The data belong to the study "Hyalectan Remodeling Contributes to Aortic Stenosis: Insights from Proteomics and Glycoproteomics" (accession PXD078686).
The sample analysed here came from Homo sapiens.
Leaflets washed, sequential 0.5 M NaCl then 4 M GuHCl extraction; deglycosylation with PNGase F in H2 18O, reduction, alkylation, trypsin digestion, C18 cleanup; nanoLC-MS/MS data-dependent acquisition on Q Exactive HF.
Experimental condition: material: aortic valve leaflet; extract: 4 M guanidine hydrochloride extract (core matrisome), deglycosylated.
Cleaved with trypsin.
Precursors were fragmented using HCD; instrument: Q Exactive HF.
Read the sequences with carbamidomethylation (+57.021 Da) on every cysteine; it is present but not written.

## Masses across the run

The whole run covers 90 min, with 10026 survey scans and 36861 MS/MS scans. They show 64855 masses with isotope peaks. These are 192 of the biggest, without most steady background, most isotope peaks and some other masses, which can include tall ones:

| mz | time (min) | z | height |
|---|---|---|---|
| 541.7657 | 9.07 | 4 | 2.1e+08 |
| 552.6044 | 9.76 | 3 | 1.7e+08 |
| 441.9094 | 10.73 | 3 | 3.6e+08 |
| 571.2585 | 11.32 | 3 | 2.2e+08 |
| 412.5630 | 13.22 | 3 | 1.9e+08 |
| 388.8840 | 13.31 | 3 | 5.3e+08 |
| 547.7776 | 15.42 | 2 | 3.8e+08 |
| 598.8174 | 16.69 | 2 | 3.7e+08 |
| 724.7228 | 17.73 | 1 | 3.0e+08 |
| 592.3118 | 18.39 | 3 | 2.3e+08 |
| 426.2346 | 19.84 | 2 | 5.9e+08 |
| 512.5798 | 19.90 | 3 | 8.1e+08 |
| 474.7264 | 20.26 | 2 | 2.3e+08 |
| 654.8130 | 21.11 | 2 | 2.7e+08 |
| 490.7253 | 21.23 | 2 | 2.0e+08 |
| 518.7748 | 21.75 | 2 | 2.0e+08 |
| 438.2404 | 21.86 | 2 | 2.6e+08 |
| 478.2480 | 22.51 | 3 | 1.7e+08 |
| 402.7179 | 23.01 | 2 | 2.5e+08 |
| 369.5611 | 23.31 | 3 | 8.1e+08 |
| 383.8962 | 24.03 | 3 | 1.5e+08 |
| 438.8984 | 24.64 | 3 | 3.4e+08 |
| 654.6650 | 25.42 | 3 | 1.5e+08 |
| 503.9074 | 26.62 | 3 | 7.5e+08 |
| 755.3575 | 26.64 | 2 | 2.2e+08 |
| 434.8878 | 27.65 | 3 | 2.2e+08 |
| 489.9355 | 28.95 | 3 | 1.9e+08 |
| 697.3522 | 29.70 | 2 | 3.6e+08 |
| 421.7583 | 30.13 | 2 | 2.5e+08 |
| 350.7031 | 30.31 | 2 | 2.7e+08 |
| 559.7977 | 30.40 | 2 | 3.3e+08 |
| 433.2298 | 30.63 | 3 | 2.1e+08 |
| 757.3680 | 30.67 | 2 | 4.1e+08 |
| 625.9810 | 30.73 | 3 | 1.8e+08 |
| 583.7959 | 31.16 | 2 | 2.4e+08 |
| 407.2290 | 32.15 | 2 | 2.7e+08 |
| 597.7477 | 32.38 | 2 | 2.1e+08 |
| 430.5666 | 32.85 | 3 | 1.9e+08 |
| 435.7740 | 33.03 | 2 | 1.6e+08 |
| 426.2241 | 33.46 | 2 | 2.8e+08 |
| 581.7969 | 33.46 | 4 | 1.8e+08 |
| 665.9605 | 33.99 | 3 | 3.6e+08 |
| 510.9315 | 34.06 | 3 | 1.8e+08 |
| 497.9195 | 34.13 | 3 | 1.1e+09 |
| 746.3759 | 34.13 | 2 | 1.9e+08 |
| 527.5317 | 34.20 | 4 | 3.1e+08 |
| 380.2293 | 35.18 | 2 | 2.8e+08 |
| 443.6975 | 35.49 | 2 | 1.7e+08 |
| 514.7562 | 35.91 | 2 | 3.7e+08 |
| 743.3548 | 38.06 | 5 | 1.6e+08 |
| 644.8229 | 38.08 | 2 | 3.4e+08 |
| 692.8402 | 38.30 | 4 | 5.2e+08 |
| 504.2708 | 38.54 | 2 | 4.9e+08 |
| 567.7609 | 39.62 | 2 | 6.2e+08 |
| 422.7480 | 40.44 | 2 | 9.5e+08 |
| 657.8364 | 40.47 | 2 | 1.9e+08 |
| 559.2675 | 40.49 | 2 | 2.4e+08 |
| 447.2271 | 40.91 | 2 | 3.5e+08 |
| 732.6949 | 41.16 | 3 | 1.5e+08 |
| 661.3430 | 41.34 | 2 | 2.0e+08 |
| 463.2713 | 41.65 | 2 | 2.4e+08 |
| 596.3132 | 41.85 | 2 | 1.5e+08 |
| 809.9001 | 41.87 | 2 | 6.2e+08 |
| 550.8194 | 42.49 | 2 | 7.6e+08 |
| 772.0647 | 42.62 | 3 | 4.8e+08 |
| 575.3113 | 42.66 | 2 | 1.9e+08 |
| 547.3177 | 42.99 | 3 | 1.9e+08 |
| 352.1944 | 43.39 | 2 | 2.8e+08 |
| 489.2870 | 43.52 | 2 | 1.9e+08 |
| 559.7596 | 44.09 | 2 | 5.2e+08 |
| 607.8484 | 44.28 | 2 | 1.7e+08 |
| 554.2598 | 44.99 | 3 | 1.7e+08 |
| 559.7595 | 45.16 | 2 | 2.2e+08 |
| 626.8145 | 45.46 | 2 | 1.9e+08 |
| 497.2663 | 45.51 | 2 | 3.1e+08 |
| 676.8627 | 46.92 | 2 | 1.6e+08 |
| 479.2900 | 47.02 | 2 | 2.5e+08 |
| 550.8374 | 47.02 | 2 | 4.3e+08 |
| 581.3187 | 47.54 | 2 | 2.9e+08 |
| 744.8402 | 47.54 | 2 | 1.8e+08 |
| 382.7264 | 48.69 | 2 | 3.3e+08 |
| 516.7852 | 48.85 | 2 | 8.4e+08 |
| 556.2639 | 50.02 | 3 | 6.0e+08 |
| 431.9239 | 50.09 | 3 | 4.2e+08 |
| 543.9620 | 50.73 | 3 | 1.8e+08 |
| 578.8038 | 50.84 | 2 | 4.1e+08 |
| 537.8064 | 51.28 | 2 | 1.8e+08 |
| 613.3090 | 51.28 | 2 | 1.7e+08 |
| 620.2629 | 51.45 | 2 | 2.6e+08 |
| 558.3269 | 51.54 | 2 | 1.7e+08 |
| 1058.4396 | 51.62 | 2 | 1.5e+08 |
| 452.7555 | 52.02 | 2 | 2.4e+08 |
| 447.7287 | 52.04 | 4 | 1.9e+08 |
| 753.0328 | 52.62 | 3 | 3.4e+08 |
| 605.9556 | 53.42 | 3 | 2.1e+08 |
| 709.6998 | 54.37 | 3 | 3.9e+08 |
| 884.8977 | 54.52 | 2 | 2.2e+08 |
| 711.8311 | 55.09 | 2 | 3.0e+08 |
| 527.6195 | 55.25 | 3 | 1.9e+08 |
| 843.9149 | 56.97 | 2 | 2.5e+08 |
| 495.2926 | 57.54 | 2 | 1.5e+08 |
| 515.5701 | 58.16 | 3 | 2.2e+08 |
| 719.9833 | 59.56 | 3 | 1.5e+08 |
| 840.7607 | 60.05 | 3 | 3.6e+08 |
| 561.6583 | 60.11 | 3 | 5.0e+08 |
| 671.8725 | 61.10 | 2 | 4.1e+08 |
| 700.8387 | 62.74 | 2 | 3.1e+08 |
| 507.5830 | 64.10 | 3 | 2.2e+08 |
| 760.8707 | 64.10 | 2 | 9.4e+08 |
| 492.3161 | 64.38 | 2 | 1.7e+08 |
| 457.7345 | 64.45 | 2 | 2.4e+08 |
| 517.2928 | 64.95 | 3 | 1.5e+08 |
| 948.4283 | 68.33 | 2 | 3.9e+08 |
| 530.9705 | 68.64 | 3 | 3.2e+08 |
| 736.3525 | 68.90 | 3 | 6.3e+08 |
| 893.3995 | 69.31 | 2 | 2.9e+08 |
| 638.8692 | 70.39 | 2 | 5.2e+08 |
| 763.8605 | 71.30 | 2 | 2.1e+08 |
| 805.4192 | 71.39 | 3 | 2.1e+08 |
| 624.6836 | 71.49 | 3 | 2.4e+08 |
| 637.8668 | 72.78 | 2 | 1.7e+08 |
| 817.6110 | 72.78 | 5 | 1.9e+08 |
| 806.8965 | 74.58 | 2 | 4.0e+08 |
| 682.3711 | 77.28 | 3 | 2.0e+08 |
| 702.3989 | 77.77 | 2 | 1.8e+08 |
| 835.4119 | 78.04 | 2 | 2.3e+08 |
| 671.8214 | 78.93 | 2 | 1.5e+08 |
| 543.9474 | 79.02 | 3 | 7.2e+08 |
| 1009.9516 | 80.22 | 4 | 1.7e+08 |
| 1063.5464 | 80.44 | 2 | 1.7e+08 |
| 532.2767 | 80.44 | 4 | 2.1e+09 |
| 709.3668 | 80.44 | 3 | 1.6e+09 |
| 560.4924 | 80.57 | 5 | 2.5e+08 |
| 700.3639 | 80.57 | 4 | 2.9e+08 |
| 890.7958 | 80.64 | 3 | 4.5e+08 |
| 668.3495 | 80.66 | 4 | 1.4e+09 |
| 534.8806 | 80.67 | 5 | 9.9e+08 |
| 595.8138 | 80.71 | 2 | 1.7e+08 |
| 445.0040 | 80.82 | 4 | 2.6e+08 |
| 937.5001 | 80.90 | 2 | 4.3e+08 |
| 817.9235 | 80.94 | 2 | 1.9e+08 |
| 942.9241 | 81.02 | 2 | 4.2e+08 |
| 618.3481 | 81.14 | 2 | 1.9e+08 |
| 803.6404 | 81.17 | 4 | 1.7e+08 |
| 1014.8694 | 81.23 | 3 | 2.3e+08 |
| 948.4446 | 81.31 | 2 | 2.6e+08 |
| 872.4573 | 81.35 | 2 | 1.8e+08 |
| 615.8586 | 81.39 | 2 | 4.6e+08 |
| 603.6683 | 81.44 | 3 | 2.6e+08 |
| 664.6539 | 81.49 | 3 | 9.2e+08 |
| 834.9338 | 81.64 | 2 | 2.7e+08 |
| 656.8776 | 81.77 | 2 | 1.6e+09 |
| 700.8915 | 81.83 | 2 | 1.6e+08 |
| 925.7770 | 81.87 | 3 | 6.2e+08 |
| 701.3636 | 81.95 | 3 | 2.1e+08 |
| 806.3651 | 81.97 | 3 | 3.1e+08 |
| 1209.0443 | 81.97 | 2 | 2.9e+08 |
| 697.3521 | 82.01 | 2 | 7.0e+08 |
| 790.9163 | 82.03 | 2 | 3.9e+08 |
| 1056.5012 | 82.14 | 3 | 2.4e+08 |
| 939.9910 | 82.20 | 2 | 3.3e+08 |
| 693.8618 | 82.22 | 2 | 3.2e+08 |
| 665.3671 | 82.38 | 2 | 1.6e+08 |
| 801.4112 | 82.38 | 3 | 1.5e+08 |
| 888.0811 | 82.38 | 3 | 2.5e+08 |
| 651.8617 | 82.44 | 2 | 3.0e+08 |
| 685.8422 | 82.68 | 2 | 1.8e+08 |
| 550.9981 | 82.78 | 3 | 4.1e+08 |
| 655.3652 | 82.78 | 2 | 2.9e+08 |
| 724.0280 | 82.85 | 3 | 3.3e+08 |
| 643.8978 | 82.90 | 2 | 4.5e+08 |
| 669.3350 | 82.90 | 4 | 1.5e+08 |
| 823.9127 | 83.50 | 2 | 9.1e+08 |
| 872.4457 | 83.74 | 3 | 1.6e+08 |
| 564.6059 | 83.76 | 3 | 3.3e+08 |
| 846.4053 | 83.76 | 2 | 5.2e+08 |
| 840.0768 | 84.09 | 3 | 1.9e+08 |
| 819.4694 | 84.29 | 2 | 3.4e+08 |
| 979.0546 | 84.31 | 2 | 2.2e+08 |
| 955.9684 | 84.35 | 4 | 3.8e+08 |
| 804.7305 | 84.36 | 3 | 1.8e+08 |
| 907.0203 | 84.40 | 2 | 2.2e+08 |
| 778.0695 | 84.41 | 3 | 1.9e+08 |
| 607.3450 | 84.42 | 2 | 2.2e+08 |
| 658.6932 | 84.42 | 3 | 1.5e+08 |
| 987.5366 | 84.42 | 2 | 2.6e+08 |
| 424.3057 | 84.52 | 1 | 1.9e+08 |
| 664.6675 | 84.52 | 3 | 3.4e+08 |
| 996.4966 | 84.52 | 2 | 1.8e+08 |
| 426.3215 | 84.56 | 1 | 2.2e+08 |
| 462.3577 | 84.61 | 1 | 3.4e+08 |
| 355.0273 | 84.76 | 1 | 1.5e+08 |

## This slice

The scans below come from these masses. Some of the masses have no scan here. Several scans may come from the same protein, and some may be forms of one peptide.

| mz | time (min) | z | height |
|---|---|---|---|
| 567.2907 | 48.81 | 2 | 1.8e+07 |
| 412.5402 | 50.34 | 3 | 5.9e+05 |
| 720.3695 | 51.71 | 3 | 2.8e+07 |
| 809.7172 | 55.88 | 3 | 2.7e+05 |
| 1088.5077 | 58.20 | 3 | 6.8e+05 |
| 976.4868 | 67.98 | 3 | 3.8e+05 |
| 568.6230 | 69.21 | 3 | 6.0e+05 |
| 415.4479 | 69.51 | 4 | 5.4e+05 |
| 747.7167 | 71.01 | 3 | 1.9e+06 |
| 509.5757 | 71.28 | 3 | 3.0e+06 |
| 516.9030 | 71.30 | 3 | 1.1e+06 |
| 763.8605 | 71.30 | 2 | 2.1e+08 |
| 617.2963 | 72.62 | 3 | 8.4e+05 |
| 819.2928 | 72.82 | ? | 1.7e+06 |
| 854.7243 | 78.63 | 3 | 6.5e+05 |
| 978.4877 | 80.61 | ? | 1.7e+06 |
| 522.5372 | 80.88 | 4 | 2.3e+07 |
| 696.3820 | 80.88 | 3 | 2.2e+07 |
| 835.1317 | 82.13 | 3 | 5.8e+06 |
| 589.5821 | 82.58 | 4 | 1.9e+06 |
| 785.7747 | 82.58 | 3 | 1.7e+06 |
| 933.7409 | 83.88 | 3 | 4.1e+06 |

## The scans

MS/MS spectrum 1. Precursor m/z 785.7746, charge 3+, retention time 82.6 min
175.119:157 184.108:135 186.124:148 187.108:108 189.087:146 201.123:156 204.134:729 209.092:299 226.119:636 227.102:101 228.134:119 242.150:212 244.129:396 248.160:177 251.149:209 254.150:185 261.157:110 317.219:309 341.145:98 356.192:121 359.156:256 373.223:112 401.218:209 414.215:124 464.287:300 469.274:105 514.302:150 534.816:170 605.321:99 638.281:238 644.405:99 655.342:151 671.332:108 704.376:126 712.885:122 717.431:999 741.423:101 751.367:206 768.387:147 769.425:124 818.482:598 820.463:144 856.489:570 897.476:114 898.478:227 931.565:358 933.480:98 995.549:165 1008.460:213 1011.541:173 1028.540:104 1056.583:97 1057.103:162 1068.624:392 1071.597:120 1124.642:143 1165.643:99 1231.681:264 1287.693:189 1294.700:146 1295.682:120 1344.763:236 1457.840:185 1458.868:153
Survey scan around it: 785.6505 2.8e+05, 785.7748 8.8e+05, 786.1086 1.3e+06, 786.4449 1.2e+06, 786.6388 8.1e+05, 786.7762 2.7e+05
Peak assignments:
| m/z | ion |
|---|---|
| 186.124 | y_2-H2O |
| 187.108 | y_2-NH3 |
| 204.134 | y_2 |
| 226.119 | b_2-H2O |
| 227.102 | b_2-NH3 |
| 228.134 | internal NI |
| 242.150 | internal LQ |
| 244.129 | b_2 |
| 251.149 | internal HL |
| 254.150 | internal PGV |
| 317.219 | y_3 |
| 341.145 | b_3-H2O |
| 356.192 | internal LQN |
| 359.156 | b_3 |
| 401.218 | internal PGVF |
| 414.215 | internal LYH |
| 464.287 | y_4 |
| 469.274 | internal LQNI |
| 514.302 | internal PGVFI |
| 534.816 | y_10²⁺ |
| 671.332 | b_6 |
| 704.376 | b_12-NH3²⁺ |
| 712.885 | b_12²⁺ |
| 717.431 | y_7 |
| 769.425 | b_13²⁺ |
| 818.482 | y_8 |
| 898.478 | b_8 |
| 931.565 | y_9 |
| 1011.541 | b_9 |
| 1056.583 | y_19²⁺ |
| 1068.624 | y_10 |
| 1124.642 | b_10 |
| 1231.681 | y_11 |
| 1287.693 | b_11 |
| 1344.763 | y_12 |
| 1457.840 | y_13 |
Peptide call: DKN(+0.98)ALQNIILYHLTPGVFIGK, probable
Source protein: Periostin (POSTN, Q15063)

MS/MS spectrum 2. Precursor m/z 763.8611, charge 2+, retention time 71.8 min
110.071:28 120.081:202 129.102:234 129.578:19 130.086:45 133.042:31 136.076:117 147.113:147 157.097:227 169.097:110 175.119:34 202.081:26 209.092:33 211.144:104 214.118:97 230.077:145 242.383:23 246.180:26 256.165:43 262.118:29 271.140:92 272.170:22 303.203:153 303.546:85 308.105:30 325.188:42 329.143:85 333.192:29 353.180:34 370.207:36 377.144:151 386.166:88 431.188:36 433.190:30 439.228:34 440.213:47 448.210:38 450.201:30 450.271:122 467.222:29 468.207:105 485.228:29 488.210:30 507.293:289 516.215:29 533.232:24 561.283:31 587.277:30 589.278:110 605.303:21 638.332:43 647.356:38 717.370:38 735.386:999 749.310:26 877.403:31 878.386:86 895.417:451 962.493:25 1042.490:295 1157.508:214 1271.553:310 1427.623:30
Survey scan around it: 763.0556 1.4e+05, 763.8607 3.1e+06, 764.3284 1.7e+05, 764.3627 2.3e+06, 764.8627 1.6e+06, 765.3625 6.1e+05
Peak assignments:
| m/z | ion |
|---|---|
| 120.081 | F immonium |
| 129.102 | a_2 |
| 130.086 | y_1-NH3 |
| 133.042 | C(cam) immonium |
| 147.113 | y_1 |
| 157.097 | b_2 |
| 202.081 | internal ND-CO |
| 214.118 | internal VN |
| 230.077 | internal ND |
| 246.180 | y_2 |
| 256.165 | b_3 |
| 262.118 | internal GFG |
| 271.140 | internal GVN |
| 303.203 | y_3 |
| 308.105 | internal FC |
| 329.143 | internal VND |
| 353.180 | b_4-NH3 |
| 370.207 | b_4 |
| 377.144 | internal NDF |
| 386.166 | internal GVND |
| 433.190 | internal PMGF |
| 448.210 | y_8²⁺ |
| 450.271 | y_4 |
| 467.222 | b_5-H2O |
| 468.207 | b_5-NH3 |
| 485.228 | b_5 |
| 507.293 | y_5 |
| 589.278 | internal PMGFGV |
| 638.332 | y_6 |
| 735.386 | y_7 |
| 878.386 | y_8-NH3 |
| 895.417 | y_8 |
| 1042.490 | y_9 |
| 1157.508 | y_10 |
| 1271.553 | y_11 |
| 1427.623 | y_13 |
Peptide call: VGVNDFCPMGFGVK, secure
Source protein: Biglycan (BGN, P21810)

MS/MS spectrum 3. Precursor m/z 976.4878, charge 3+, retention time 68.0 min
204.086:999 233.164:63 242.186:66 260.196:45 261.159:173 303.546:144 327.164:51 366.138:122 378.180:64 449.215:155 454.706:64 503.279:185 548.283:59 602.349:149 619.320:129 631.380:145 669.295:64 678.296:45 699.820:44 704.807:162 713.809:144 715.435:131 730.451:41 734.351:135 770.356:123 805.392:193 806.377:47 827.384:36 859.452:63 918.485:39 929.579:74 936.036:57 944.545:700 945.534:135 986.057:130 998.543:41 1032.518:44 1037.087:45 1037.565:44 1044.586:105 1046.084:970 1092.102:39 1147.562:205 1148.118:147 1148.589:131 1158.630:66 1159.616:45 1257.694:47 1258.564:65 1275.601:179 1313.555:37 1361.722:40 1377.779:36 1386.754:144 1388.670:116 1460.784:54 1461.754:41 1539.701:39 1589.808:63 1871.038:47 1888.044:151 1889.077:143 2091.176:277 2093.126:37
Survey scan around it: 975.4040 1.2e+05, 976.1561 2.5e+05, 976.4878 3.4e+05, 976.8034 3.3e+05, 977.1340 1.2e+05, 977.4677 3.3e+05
Peak assignments:
| m/z | ion |
|---|---|
| 204.086 | ox HexNAc |
| 233.164 | a_2 |
| 242.186 | y_2-H2O |
| 260.196 | y_2 |
| 261.159 | b_2 |
| 366.138 | ox HexHexNAc |
| 503.279 | y_4 |
| 602.349 | y_5 |
| 631.380 | b_5 |
| 715.435 | y_6 |
| 730.451 | b_6 |
| 929.579 | y_8 |
| 944.545 | Y0²⁺ |
| 1044.586 | y_9 |
| 1046.084 | Y1²⁺ |
| 1158.630 | y_10 |
| 1257.694 | y_11 |
| 1386.754 | y_12 |
| 1888.044 | Y0 |
| 2091.176 | Y1 |
Peptide call: IFLKEVNDTLLVNELK with an N-glycan of about 1038 Da, composition not settled, taking the precursor as the M+1 isotope peak, probable
Source protein: Periostin (POSTN, Q15063)

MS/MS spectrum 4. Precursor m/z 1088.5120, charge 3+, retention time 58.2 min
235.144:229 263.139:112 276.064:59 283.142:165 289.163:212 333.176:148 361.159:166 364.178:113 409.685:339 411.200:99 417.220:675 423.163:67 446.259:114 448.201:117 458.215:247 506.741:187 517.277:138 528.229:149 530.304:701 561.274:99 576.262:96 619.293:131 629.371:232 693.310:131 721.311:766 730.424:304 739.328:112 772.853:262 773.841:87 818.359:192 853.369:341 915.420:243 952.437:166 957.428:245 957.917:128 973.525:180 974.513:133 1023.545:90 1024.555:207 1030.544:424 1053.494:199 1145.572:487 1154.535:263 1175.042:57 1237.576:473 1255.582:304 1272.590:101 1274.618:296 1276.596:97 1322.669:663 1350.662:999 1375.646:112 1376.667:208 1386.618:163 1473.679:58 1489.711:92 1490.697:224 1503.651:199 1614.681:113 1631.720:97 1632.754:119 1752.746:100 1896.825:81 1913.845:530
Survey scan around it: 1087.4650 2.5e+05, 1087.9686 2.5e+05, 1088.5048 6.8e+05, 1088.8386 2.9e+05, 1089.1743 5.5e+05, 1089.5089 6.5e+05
Peak assignments:
| m/z | ion |
|---|---|
| 283.142 | internal PNA |
| 333.176 | y_3 |
| 361.159 | b_5²⁺ |
| 409.685 | b_6²⁺ |
| 411.200 | internal PNAQ |
| 448.201 | y_4 |
| 458.215 | b_7²⁺ |
| 506.741 | b_8²⁺ |
| 517.277 | internal PPPPQ |
| 561.274 | b_4 |
| 576.262 | y_5 |
| 619.293 | b_10²⁺ |
| 693.310 | a_5 |
| 721.311 | b_5 |
| 739.328 | y_6 |
| 818.359 | b_6 |
| 853.369 | y_7 |
| 915.420 | b_7 |
| 952.437 | y_8 |
| 1053.494 | y_9 |
| 1154.535 | y_10 |
| 1237.576 | b_10 |
| 1255.582 | y_11 |
| 1322.669 | a_11 |
| 1350.662 | b_11 |
| 1386.618 | y_12 |
Peptide call: REQFCPPPPQIPNAQNMTTTVNYQDGEK selected as M+3, probable
Source protein: Complement factor H-related protein 5 (CFHR5, Q9BXR6)

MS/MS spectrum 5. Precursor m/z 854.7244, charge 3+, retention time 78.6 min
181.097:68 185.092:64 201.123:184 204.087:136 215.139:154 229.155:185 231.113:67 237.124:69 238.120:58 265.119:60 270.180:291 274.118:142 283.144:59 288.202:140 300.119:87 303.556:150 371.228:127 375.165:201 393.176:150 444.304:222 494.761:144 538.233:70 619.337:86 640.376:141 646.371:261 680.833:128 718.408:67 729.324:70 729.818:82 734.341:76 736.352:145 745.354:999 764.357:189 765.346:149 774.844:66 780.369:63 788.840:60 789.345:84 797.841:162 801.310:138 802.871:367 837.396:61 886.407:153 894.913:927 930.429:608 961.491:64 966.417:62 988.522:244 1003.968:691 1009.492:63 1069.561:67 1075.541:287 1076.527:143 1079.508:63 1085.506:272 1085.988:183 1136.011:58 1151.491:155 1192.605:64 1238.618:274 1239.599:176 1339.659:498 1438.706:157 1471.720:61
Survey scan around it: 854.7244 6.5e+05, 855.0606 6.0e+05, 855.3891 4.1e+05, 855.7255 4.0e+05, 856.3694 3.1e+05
Peak assignments:
| m/z | ion |
|---|---|
| 185.092 | internal PS |
| 237.124 | internal TY-CO |
| 265.119 | internal TY |
| 274.118 | b_3-H2O |
| 300.119 | internal PSN(+0.98) |
| 375.165 | b_4-H2O |
| 393.176 | b_4 |
| 444.304 | y_3 |
| 494.761 | y_8²⁺ |
| 538.233 | b_5-H2O |
| 646.371 | y_5 |
| 680.833 | y_11²⁺ |
| 736.352 | y_12-H2O²⁺ |
| 745.354 | y_12²⁺ |
| 802.871 | y_13²⁺ |
| 886.407 | y_15-NH3²⁺ |
| 894.913 | y_15²⁺ |
| 930.429 | y_16²⁺ |
| 988.522 | y_8 |
| 1003.968 | y_17²⁺ |
| 1085.506 | y_18²⁺ |
| 1136.011 | y_19²⁺ |
Peptide call: GSFTYFAPSN(+0.98)EAWDNLDSDIRR, secure
Source protein: Periostin (POSTN, Q15063)

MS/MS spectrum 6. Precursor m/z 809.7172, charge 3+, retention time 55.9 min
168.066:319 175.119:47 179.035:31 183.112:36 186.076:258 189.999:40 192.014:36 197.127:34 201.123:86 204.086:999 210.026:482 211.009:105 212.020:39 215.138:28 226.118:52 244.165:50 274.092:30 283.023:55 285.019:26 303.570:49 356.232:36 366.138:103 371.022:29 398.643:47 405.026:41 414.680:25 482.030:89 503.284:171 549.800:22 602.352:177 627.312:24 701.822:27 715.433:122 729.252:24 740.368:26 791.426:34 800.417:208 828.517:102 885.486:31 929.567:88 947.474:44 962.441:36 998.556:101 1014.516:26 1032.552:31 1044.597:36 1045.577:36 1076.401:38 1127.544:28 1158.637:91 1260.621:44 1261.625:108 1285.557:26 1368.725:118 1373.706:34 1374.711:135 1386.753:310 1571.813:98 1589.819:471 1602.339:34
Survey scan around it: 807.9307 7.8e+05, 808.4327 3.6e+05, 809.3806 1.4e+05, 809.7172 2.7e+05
Peak assignments:
| m/z | ion |
|---|---|
| 168.066 | ox HexNAc-2H2O |
| 186.076 | ox HexNAc-H2O |
| 197.127 | internal TL-H2O |
| 201.123 | a_2 |
| 204.086 | ox HexNAc |
| 215.138 | internal TL |
| 366.138 | ox HexHexNAc |
| 503.284 | y_4 |
| 602.352 | y_5 |
| 715.433 | y_6 |
| 828.517 | y_7 |
| 929.567 | y_8 |
| 1044.597 | y_9 |
| 1127.544 | b_10 |
| 1158.637 | y_10 |
| 1386.753 | Y0 |
| 1589.819 | Y1 |
Peptide call: EVNDTLLVNELK, glycosylated (about 1038 Da of glycan, composition uncertain), taking the precursor as the M+2 isotope peak, probable
Source protein: Periostin (POSTN, Q15063)

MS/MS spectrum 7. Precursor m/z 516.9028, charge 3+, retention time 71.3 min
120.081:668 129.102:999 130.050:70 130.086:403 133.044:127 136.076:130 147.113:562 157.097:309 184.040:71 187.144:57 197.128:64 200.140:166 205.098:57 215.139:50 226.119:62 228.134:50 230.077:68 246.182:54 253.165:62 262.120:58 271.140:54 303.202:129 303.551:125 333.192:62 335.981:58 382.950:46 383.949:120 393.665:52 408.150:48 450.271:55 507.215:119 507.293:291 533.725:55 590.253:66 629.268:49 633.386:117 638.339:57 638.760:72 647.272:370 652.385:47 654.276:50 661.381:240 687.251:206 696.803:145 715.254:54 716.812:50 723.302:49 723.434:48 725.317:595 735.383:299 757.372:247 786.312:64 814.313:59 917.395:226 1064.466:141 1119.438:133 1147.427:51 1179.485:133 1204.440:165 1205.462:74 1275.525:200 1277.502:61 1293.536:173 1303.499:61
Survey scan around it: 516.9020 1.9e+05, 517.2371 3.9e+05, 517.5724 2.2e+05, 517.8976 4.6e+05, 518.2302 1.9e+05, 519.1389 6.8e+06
Compared with scan 2, the neutral mass is about 21.98 Da heavier. The peaks in common include that scan's b_2, y_1, y_2, y_3, y_4, y_5, y_6 and y_7. Moved by the same mass: that scan's b_5 to 507.215, y_10 to 1179.485, y_11 to 1293.536.
Peak assignments:
| m/z | ion |
|---|---|
| 120.081 | F immonium |
| 129.102 | a_2 |
| 130.086 | y_1-NH3 |
| 133.044 | C(cam) immonium |
| 147.113 | y_1 |
| 157.097 | b_2 |
| 205.098 | internal GF |
| 246.182 | y_2 |
| 262.120 | internal GFG |
| 271.140 | internal GVN |
| 303.202 | y_3 |
| 408.150 | internal GVND(+21.98) |
| 450.271 | y_4 |
| 507.215 | b_5 |
| 507.293 | y_5 |
| 590.253 | y_10²⁺ |
| 638.339 | y_6 |
| 638.760 | y_11-NH3²⁺ |
| 647.272 | y_11²⁺ |
| 654.276 | b_6 |
| 696.803 | y_12²⁺ |
| 716.812 | y_13-NH3²⁺ |
| 725.317 | y_13²⁺ |
| 735.383 | y_7 |
| 814.313 | b_7 |
| 1179.485 | y_10 |
| 1275.525 | y_11-H2O |
| 1293.536 | y_11 |
| 1303.499 | b_12 |
Peptide call: VGVNDFCPMGFGVK and a sodium ion in place of a proton (+21.982 Da), position not fixed by the fragments, probable
Source protein: Biglycan (BGN, P21810)

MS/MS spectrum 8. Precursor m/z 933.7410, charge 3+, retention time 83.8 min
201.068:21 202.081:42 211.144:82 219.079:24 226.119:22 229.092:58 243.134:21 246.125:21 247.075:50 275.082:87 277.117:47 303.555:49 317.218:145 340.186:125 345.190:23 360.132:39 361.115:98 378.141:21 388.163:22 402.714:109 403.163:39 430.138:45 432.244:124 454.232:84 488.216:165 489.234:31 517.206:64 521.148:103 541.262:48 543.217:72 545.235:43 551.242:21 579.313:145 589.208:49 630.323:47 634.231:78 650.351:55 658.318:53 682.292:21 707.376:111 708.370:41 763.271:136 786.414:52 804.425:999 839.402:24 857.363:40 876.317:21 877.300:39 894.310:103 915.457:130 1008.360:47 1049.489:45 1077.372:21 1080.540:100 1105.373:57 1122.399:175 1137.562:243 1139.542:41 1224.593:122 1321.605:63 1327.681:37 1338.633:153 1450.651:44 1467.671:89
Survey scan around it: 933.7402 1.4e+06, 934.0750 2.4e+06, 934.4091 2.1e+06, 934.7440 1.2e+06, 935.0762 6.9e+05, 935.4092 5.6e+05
Peak assignments:
| m/z | ion |
|---|---|
| 202.081 | internal NS |
| 211.144 | internal PL |
| 219.079 | a_2 |
| 226.119 | internal PGA |
| 229.092 | internal GGN |
| 243.134 | internal IE |
| 247.075 | b_2 |
| 275.082 | internal NC |
| 277.117 | internal FE |
| 317.218 | y_3 |
| 340.186 | internal PLE |
| 345.190 | y_7-H2O²⁺ |
| 360.132 | internal MGGN |
| 361.115 | b_3 |
| 388.163 | internal NCI |
| 402.714 | y_8²⁺ |
| 403.163 | internal CIE |
| 432.244 | y_4 |
| 454.232 | internal NPLE |
| 488.216 | internal PGAFD |
| 517.206 | internal NCIE |
| 521.148 | b_4 |
| 541.262 | internal PLENS |
| 545.235 | internal PGAFDG |
| 579.313 | y_5 |
| 634.231 | b_5 |
| 650.351 | y_6 |
| 707.376 | y_7 |
| 763.271 | b_6 |
| 786.414 | y_8-H2O |
| 804.425 | y_8 |
| 839.402 | y_16²⁺ |
| 876.317 | b_7-H2O |
| 877.300 | b_7-NH3 |
| 894.310 | b_7 |
| 915.457 | y_9-H2O |
| 1008.360 | b_9 |
| 1080.540 | y_10 |
| 1105.373 | b_10-NH3 |
| 1122.399 | b_10 |
| 1137.562 | y_11 |
| 1224.593 | y_12 |
| 1321.605 | y_13-NH3 |
| 1338.633 | y_13 |
| 1450.651 | y_14-NH3 |
| 1467.671 | y_14 |
Peptide call: N(+0.98)MNCIEMGGNPLENSGFEPGAFDGLK, probable
Source protein: Biglycan (BGN, P21810)

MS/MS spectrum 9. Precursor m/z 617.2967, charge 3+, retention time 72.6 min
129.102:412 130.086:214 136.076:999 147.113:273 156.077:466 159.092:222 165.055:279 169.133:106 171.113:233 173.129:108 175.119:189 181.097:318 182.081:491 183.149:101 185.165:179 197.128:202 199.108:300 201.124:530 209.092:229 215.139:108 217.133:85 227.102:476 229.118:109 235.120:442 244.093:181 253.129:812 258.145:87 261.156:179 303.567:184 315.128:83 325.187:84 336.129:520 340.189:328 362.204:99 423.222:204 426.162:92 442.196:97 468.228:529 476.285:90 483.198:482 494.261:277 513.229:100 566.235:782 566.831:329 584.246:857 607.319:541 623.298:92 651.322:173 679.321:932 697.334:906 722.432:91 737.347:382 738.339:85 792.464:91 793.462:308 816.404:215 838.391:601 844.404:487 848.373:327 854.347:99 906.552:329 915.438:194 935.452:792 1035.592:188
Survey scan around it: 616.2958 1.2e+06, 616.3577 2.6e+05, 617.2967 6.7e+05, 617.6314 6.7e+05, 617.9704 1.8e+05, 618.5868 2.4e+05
Peak assignments:
| m/z | ion |
|---|---|
| 129.102 | y_1-H2O |
| 130.086 | y_1-NH3 |
| 147.113 | y_1 |
| 171.113 | internal PT-CO |
| 181.097 | internal PT-H2O |
| 197.128 | internal TL-H2O |
| 199.108 | internal PT |
| 215.139 | internal TL |
| 244.093 | internal NE |
| 258.145 | y_2-H2O |
| 315.128 | internal NEA |
| 336.129 | b_3 |
| 362.204 | internal FTL |
| 423.222 | y_3 |
| 442.196 | internal PTNE |
| 468.228 | y_8²⁺ |
| 483.198 | b_4 |
| 494.261 | y_4 |
| 513.229 | internal PTNEA |
| 566.235 | b_5-H2O |
| 584.246 | b_5 |
| 623.298 | y_5 |
| 679.321 | b_6-H2O |
| 697.334 | b_6 |
| 737.347 | y_6 |
| 816.404 | a_7 |
| 838.391 | y_7 |
| 844.404 | b_7 |
| 915.438 | b_8 |
| 935.452 | y_8 |
Peptide call: (+26.02)-DGHFTLFAPTNEAFEK, probable
Source protein: Periostin (POSTN, Q15063)

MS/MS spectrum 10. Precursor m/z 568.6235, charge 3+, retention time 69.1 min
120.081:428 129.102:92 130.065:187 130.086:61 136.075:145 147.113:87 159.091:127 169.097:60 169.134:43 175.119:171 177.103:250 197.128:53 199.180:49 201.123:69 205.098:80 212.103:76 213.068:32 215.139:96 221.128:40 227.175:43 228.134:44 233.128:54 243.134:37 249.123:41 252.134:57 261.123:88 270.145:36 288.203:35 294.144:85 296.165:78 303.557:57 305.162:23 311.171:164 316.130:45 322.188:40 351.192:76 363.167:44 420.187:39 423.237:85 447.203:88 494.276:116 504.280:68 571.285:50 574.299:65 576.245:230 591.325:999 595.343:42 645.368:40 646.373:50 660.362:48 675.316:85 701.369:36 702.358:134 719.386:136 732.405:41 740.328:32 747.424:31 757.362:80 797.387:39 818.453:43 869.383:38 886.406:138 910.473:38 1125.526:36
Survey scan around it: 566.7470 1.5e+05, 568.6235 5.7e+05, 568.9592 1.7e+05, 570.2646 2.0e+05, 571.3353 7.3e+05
Peak assignments:
| m/z | ion |
|---|---|
| 120.081 | F immonium |
| 136.075 | Y immonium |
| 159.091 | W immonium |
| 169.097 | internal PA |
| 169.134 | internal PV-CO |
| 175.119 | y_1 |
| 197.128 | internal PV |
| 212.103 | b_2 |
| 221.128 | internal TF-CO |
| 228.134 | internal VQ |
| 233.128 | internal PY-CO |
| 249.123 | internal TF |
| 252.134 | internal PAT-H2O |
| 261.123 | internal PY |
| 270.145 | internal PAT |
| 294.144 | b_3-NH3 |
| 296.165 | y_5²⁺ |
| 305.162 | y_2-NH3 |
| 311.171 | b_3 |
| 316.130 | internal WE |
| 322.188 | y_2 |
| 351.192 | y_6-H2O²⁺ |
| 423.237 | y_3 |
| 447.203 | internal PYW |
| 494.276 | y_4 |
| 571.285 | b_5 |
| 574.299 | y_5-NH3 |
| 576.245 | internal PYWE |
| 591.325 | y_5 |
| 675.316 | internal PYWEV |
| 701.369 | y_6-H2O |
| 702.358 | y_6-NH3 |
| 719.386 | y_6 |
| 740.328 | b_6-NH3 |
| 757.362 | b_6 |
| 818.453 | y_7 |
| 869.383 | b_7-NH3 |
| 886.406 | b_7 |
Peptide call: NPVPYWEVQPATFR, secure
Source protein: Biglycan (BGN, P21810)

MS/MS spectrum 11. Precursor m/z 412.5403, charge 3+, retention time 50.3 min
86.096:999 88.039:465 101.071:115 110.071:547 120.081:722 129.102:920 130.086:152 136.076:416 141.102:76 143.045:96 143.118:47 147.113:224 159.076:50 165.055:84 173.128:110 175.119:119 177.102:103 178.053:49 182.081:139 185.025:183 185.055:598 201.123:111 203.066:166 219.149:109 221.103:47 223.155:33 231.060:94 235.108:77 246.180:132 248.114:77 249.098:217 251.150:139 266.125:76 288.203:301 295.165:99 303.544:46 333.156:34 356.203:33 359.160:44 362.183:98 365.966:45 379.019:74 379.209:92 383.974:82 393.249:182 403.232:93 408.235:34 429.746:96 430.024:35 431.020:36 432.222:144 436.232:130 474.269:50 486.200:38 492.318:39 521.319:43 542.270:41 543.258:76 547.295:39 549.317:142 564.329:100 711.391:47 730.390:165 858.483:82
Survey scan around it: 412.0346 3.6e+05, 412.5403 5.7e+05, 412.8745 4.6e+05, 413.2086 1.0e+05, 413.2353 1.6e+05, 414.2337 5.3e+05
Peak assignments:
| m/z | ion |
|---|---|
| 86.096 | L/I immonium |
| 88.039 | a_1 |
| 101.071 | Q immonium |
| 110.071 | H immonium |
| 120.081 | F immonium |
| 136.076 | Y immonium |
| 182.081 | y_1 |
| 203.066 | a_2 |
| 223.155 | internal HL-CO |
| 231.060 | b_2 |
| 251.150 | internal HL |
| 266.125 | internal QH |
| 295.165 | y_2 |
| 379.209 | internal LQH |
| 429.746 | y_7²⁺ |
| 432.222 | y_3 |
| 436.232 | internal GLQH |
| 542.270 | y_4-H2O |
| 543.258 | y_4-NH3 |
| 730.390 | y_6 |
| 858.483 | y_7 |
Peptide call: DDFKGLQHLY, probable
Source protein: Biglycan (BGN, P21810)

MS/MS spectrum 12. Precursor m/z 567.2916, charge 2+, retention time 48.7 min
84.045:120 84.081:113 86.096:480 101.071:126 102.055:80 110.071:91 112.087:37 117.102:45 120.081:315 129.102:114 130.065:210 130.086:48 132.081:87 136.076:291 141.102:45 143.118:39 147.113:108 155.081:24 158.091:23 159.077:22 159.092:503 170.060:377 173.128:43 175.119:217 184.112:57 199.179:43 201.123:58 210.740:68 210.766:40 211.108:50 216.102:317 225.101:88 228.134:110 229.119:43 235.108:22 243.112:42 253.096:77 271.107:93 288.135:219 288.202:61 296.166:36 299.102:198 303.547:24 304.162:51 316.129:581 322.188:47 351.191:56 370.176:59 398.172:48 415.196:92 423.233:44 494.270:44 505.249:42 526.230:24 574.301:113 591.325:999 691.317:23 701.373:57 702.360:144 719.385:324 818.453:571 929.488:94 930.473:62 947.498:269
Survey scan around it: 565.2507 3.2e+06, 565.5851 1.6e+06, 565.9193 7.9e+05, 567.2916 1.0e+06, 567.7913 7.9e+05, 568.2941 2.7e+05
Against scan 10, the neutral mass is about 570.28 Da lighter. Shared peaks include scan 10's y_1, y_2, y_3, y_4, y_5, y_5²⁺, y_6 and y_7. Moved by the same mass: scan 10's b_7 to 316.129 (b_2 here).
Peak assignments:
| m/z | ion |
|---|---|
| 84.045 | E-H2O immonium |
| 101.071 | Q immonium |
| 102.055 | E immonium |
| 112.087 | R-NH3 immonium |
| 120.081 | F immonium |
| 158.091 | y_1-NH3 |
| 159.092 | W immonium |
| 175.119 | y_1 |
| 201.123 | internal EV-CO |
| 211.108 | internal EV-H2O |
| 228.134 | internal VQ |
| 229.119 | internal EV |
| 288.135 | a_2 |
| 296.166 | y_5²⁺ |
| 316.129 | b_2 |
| 322.188 | y_2 |
| 351.191 | y_6-H2O²⁺ |
| 415.196 | b_3 |
| 423.233 | y_3 |
| 494.270 | y_4 |
| 526.230 | b_4-NH3 |
| 574.301 | y_5-NH3 |
| 591.325 | y_5 |
| 701.373 | y_6-H2O |
| 702.360 | y_6-NH3 |
| 719.385 | y_6 |
| 818.453 | y_7 |
| 929.488 | y_8-H2O |
| 930.473 | y_8-NH3 |
| 947.498 | y_8 |
Peptide call: WEVQPATFR, secure
Source protein: Biglycan (BGN, P21810)

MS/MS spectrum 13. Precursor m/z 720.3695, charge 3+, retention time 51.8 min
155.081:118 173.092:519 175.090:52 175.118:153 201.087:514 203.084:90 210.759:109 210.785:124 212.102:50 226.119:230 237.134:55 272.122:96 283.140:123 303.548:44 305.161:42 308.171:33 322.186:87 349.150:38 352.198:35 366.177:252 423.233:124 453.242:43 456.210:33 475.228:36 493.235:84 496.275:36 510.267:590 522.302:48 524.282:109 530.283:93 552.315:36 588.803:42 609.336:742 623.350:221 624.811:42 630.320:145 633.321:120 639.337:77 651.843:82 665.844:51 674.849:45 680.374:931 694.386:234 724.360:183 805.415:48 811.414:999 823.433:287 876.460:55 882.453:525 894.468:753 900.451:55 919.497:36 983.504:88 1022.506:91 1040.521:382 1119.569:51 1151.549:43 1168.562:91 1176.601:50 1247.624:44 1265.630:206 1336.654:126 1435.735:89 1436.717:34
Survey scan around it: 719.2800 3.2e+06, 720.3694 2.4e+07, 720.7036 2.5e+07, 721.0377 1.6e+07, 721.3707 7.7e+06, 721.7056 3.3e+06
Peak assignments:
| m/z | ion |
|---|---|
| 173.092 | a_2 |
| 175.090 | internal AM-CO |
| 175.118 | y_1 |
| 201.087 | b_2 |
| 203.084 | internal AM |
| 226.119 | internal PQ |
| 237.134 | internal HV |
| 272.122 | b_3 |
| 283.140 | internal PQG |
| 305.161 | y_2-NH3 |
| 308.171 | internal HVA |
| 322.186 | y_2 |
| 352.198 | internal TLH |
| 423.233 | y_3 |
| 456.210 | b_5-H2O |
| 493.235 | y_4-NH3 |
| 510.267 | y_4 |
| 588.803 | b_12²⁺ |
| 609.336 | y_5 |
| 624.811 | y_12-NH3²⁺ |
| 630.320 | b_13-H2O²⁺ |
| 633.321 | y_12²⁺ |
| 639.337 | b_13²⁺ |
| 665.844 | b_14-H2O²⁺ |
| 674.849 | b_14²⁺ |
| 680.374 | y_6 |
| 724.360 | b_7 |
| 805.415 | b_8-H2O |
| 811.414 | y_7 |
| 823.433 | b_8 |
| 876.460 | b_9-H2O |
| 882.453 | y_8 |
| 894.468 | b_9 |
| 983.504 | y_9 |
| 1022.506 | y_10-H2O |
| 1040.521 | y_10 |
| 1119.569 | b_11 |
| 1151.549 | y_11-NH3 |
| 1168.562 | y_11 |
| 1176.601 | b_12 |
| 1247.624 | y_12-H2O |
| 1265.630 | y_12 |
| 1336.654 | y_13 |
| 1435.735 | y_14 |
Peptide call: AEATTLHVAPQGTAMAVSTFR, secure
Source protein: Complement component C8 gamma chain (C8G, P07360)

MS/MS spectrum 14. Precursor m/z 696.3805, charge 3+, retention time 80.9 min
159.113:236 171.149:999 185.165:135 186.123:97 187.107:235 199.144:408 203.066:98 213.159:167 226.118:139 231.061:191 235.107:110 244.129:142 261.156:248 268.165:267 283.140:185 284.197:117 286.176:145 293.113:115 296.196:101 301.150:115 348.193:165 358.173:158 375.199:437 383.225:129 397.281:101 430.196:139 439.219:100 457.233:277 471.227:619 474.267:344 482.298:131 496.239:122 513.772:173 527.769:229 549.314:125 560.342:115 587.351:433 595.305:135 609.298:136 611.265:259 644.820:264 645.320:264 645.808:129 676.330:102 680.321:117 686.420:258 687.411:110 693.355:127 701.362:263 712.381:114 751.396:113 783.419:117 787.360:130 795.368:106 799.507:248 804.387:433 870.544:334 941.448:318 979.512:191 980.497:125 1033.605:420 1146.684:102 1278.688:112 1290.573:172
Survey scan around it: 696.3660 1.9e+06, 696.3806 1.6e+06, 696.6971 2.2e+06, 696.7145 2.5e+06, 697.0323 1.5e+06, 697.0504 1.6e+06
Compared with scan 11, this peptide measures about 851.52 Da heavier. The peaks in common include scan 11's b_2. Shifted by that mass: that scan's y_1 to 1033.605 (y_9 here), y_2 to 1146.684 (y_10 here).
Peak assignments:
| m/z | ion |
|---|---|
| 185.165 | internal LV-CO |
| 186.123 | internal KG |
| 203.066 | a_2 |
| 213.159 | internal LV |
| 231.061 | b_2 |
| 235.107 | internal YA |
| 244.129 | y_2-NH3 |
| 261.156 | y_2 |
| 284.197 | internal ALV |
| 348.193 | internal LYA |
| 358.173 | y_3-NH3 |
| 375.199 | y_3 |
| 397.281 | internal ALVL |
| 471.227 | b_8²⁺ |
| 474.267 | y_4 |
| 527.769 | b_9²⁺ |
| 587.351 | y_5 |
| 609.298 | b_10²⁺ |
| 644.820 | b_11²⁺ |
| 645.320 | b_11²⁺ iso1 |
| 676.330 | b_6 |
| 686.420 | y_6 |
| 701.362 | b_12²⁺ |
| 787.360 | b_7-NH3 |
| 799.507 | y_7 |
| 804.387 | b_7 |
| 870.544 | y_8 |
| 941.448 | b_8 |
| 1033.605 | y_9 |
| 1146.684 | y_10 |
Peptide call: DDFKGLQHLYALVLVNNK, secure
Source protein: Biglycan (BGN, P21810)

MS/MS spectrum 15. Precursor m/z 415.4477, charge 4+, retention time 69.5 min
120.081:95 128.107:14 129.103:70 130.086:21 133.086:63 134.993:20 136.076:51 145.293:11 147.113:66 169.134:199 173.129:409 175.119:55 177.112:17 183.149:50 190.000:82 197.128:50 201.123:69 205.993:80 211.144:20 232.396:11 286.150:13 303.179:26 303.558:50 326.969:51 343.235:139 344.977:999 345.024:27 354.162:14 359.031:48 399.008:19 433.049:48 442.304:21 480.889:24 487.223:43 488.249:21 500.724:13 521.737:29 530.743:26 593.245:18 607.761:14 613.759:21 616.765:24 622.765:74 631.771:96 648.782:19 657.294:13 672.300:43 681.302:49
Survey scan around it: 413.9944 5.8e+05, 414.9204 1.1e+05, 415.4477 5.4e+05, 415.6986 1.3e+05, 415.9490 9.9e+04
Peak assignments:
| m/z | ion |
|---|---|
| 120.081 | F immonium |
| 173.129 | a_2 |
| 175.119 | y_1 |
| 201.123 | b_2 |
| 286.150 | y_2-NH3 |
| 303.179 | y_2 |
| 487.223 | y_8²⁺ |
| 521.737 | y_9-H2O²⁺ |
| 530.743 | y_9²⁺ |
| 622.765 | y_11-H2O²⁺ |
| 631.771 | y_11²⁺ |
| 672.300 | y_12-H2O²⁺ |
| 681.302 | y_12²⁺ |
Peptide call: SLPVSDSVLSGFEQR + a calcium ion in place of two protons (+37.947 Da) (site open), probable
Source protein: Complement component C8 gamma chain (C8G, P07360)

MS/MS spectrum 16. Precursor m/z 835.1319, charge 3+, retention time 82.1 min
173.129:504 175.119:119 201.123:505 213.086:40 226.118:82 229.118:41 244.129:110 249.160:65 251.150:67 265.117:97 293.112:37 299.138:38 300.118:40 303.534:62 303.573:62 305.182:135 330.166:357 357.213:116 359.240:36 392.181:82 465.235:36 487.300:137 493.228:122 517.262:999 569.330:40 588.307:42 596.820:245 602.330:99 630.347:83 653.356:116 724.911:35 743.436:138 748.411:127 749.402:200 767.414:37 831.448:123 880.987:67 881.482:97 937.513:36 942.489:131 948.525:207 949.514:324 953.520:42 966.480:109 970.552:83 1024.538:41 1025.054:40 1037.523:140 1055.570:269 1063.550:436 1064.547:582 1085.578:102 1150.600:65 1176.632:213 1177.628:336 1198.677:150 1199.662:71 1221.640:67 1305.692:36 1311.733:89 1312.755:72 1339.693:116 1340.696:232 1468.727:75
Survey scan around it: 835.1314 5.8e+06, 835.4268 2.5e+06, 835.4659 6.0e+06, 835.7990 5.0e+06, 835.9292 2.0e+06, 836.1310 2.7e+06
Peak assignments:
| m/z | ion |
|---|---|
| 201.123 | y_2-NH3 |
| 213.086 | internal PD |
| 226.118 | b_2-H2O |
| 229.118 | internal DI |
| 244.129 | b_2 |
| 251.150 | internal IH |
| 300.118 | internal PDS |
| 305.182 | y_3 |
| 357.213 | b_3 |
| 517.262 | y_5 |
| 588.307 | b_11-NH3²⁺ |
| 596.820 | b_11²⁺ |
| 630.347 | y_6 |
| 653.356 | b_12²⁺ |
| 724.911 | y_13²⁺ |
| 743.436 | y_7 |
| 767.414 | b_14²⁺ |
| 831.448 | b_15²⁺ |
| 880.987 | b_16²⁺ |
| 881.482 | b_16²⁺ iso1 |
| 937.513 | b_17²⁺ |
| 942.489 | b_9 |
| 953.520 | y_9-NH3 |
| 970.552 | y_9 |
| 1024.538 | y_19²⁺ |
| 1055.570 | b_10 |
| 1085.578 | y_10 |
| 1198.677 | y_11 |
| 1305.692 | b_12 |
| 1311.733 | y_12 |
Peptide call: KDIVTNN(+0.98)GVIHLIDQVLIPDSAK, favoured / KDIVTN(+0.98)NGVIHLIDQVLIPDSAK, outside chance
The doubt is over which residue is modified.
Source protein: Periostin (POSTN, Q15063)

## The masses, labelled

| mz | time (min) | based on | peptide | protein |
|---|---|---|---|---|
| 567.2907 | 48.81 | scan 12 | WEVQPATFR | BGN |
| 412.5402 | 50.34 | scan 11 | DDFKGLQHLY | BGN |
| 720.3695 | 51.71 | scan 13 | AEATTLHVAPQGTAMAVSTFR | C8G |
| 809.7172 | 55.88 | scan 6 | EVNDTLLVNELK plus an N-glycan near 1038 Da; its composition is open, taking the precursor as the M+2 isotope peak | POSTN |
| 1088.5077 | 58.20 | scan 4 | REQFCPPPPQIPNAQNMTTTVNYQDGEK selected as M+3 | CFHR5 |
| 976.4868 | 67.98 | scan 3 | IFLKEVNDTLLVNELK, glycosylated (about 1038 Da of glycan, composition uncertain), taking the precursor as the M+1 isotope peak | POSTN |
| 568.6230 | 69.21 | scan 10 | NPVPYWEVQPATFR | BGN |
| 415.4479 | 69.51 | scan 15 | SLPVSDSVLSGFEQR, carrying a calcium ion in place of two protons (+37.947 Da) at an undetermined site | C8G |
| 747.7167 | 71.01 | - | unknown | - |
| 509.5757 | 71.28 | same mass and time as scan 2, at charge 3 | VGVNDFCPMGFGVK | BGN |
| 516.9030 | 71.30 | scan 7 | VGVNDFCPMGFGVK and a sodium ion in place of a proton (+21.982 Da), position not fixed by the fragments | BGN |
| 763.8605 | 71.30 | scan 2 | VGVNDFCPMGFGVK | BGN |
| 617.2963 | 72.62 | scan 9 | (+26.02)-DGHFTLFAPTNEAFEK | POSTN |
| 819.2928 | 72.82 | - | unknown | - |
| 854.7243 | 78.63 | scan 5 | GSFTYFAPSN(+0.98)EAWDNLDSDIRR | POSTN |
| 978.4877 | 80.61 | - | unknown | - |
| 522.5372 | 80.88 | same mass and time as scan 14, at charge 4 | DDFKGLQHLYALVLVNNK | BGN |
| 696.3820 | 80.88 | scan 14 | DDFKGLQHLYALVLVNNK | BGN |
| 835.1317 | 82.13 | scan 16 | KDIVTNN(+0.98)GVIHLIDQVLIPDSAK (site uncertain) | POSTN |
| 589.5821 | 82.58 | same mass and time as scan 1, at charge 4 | DKN(+0.98)ALQNIILYHLTPGVFIGK | POSTN |
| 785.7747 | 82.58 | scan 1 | DKN(+0.98)ALQNIILYHLTPGVFIGK | POSTN |
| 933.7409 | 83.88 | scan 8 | N(+0.98)MNCIEMGGNPLENSGFEPGAFDGLK | BGN |

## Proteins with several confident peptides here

- Scans 1, 3, 5, 6, 9 and 16: 6 peptides of Periostin (POSTN, Q15063). These scans cover residues 130-151, 266-281, 349-371, 555-575 and 593-608 of its 836 residues.
- Scans 2, 7, 8, 10, 11, 12 and 14: 6 peptides of Biglycan (BGN, P21810). These scans cover residues 108-125, 184-209, 315-328 and 340-353 of its 368 residues.
- Scans 13 and 15: 2 peptides of Complement component C8 gamma chain (C8G, P07360). These scans cover residues 70-90 and 154-168 of its 202 residues.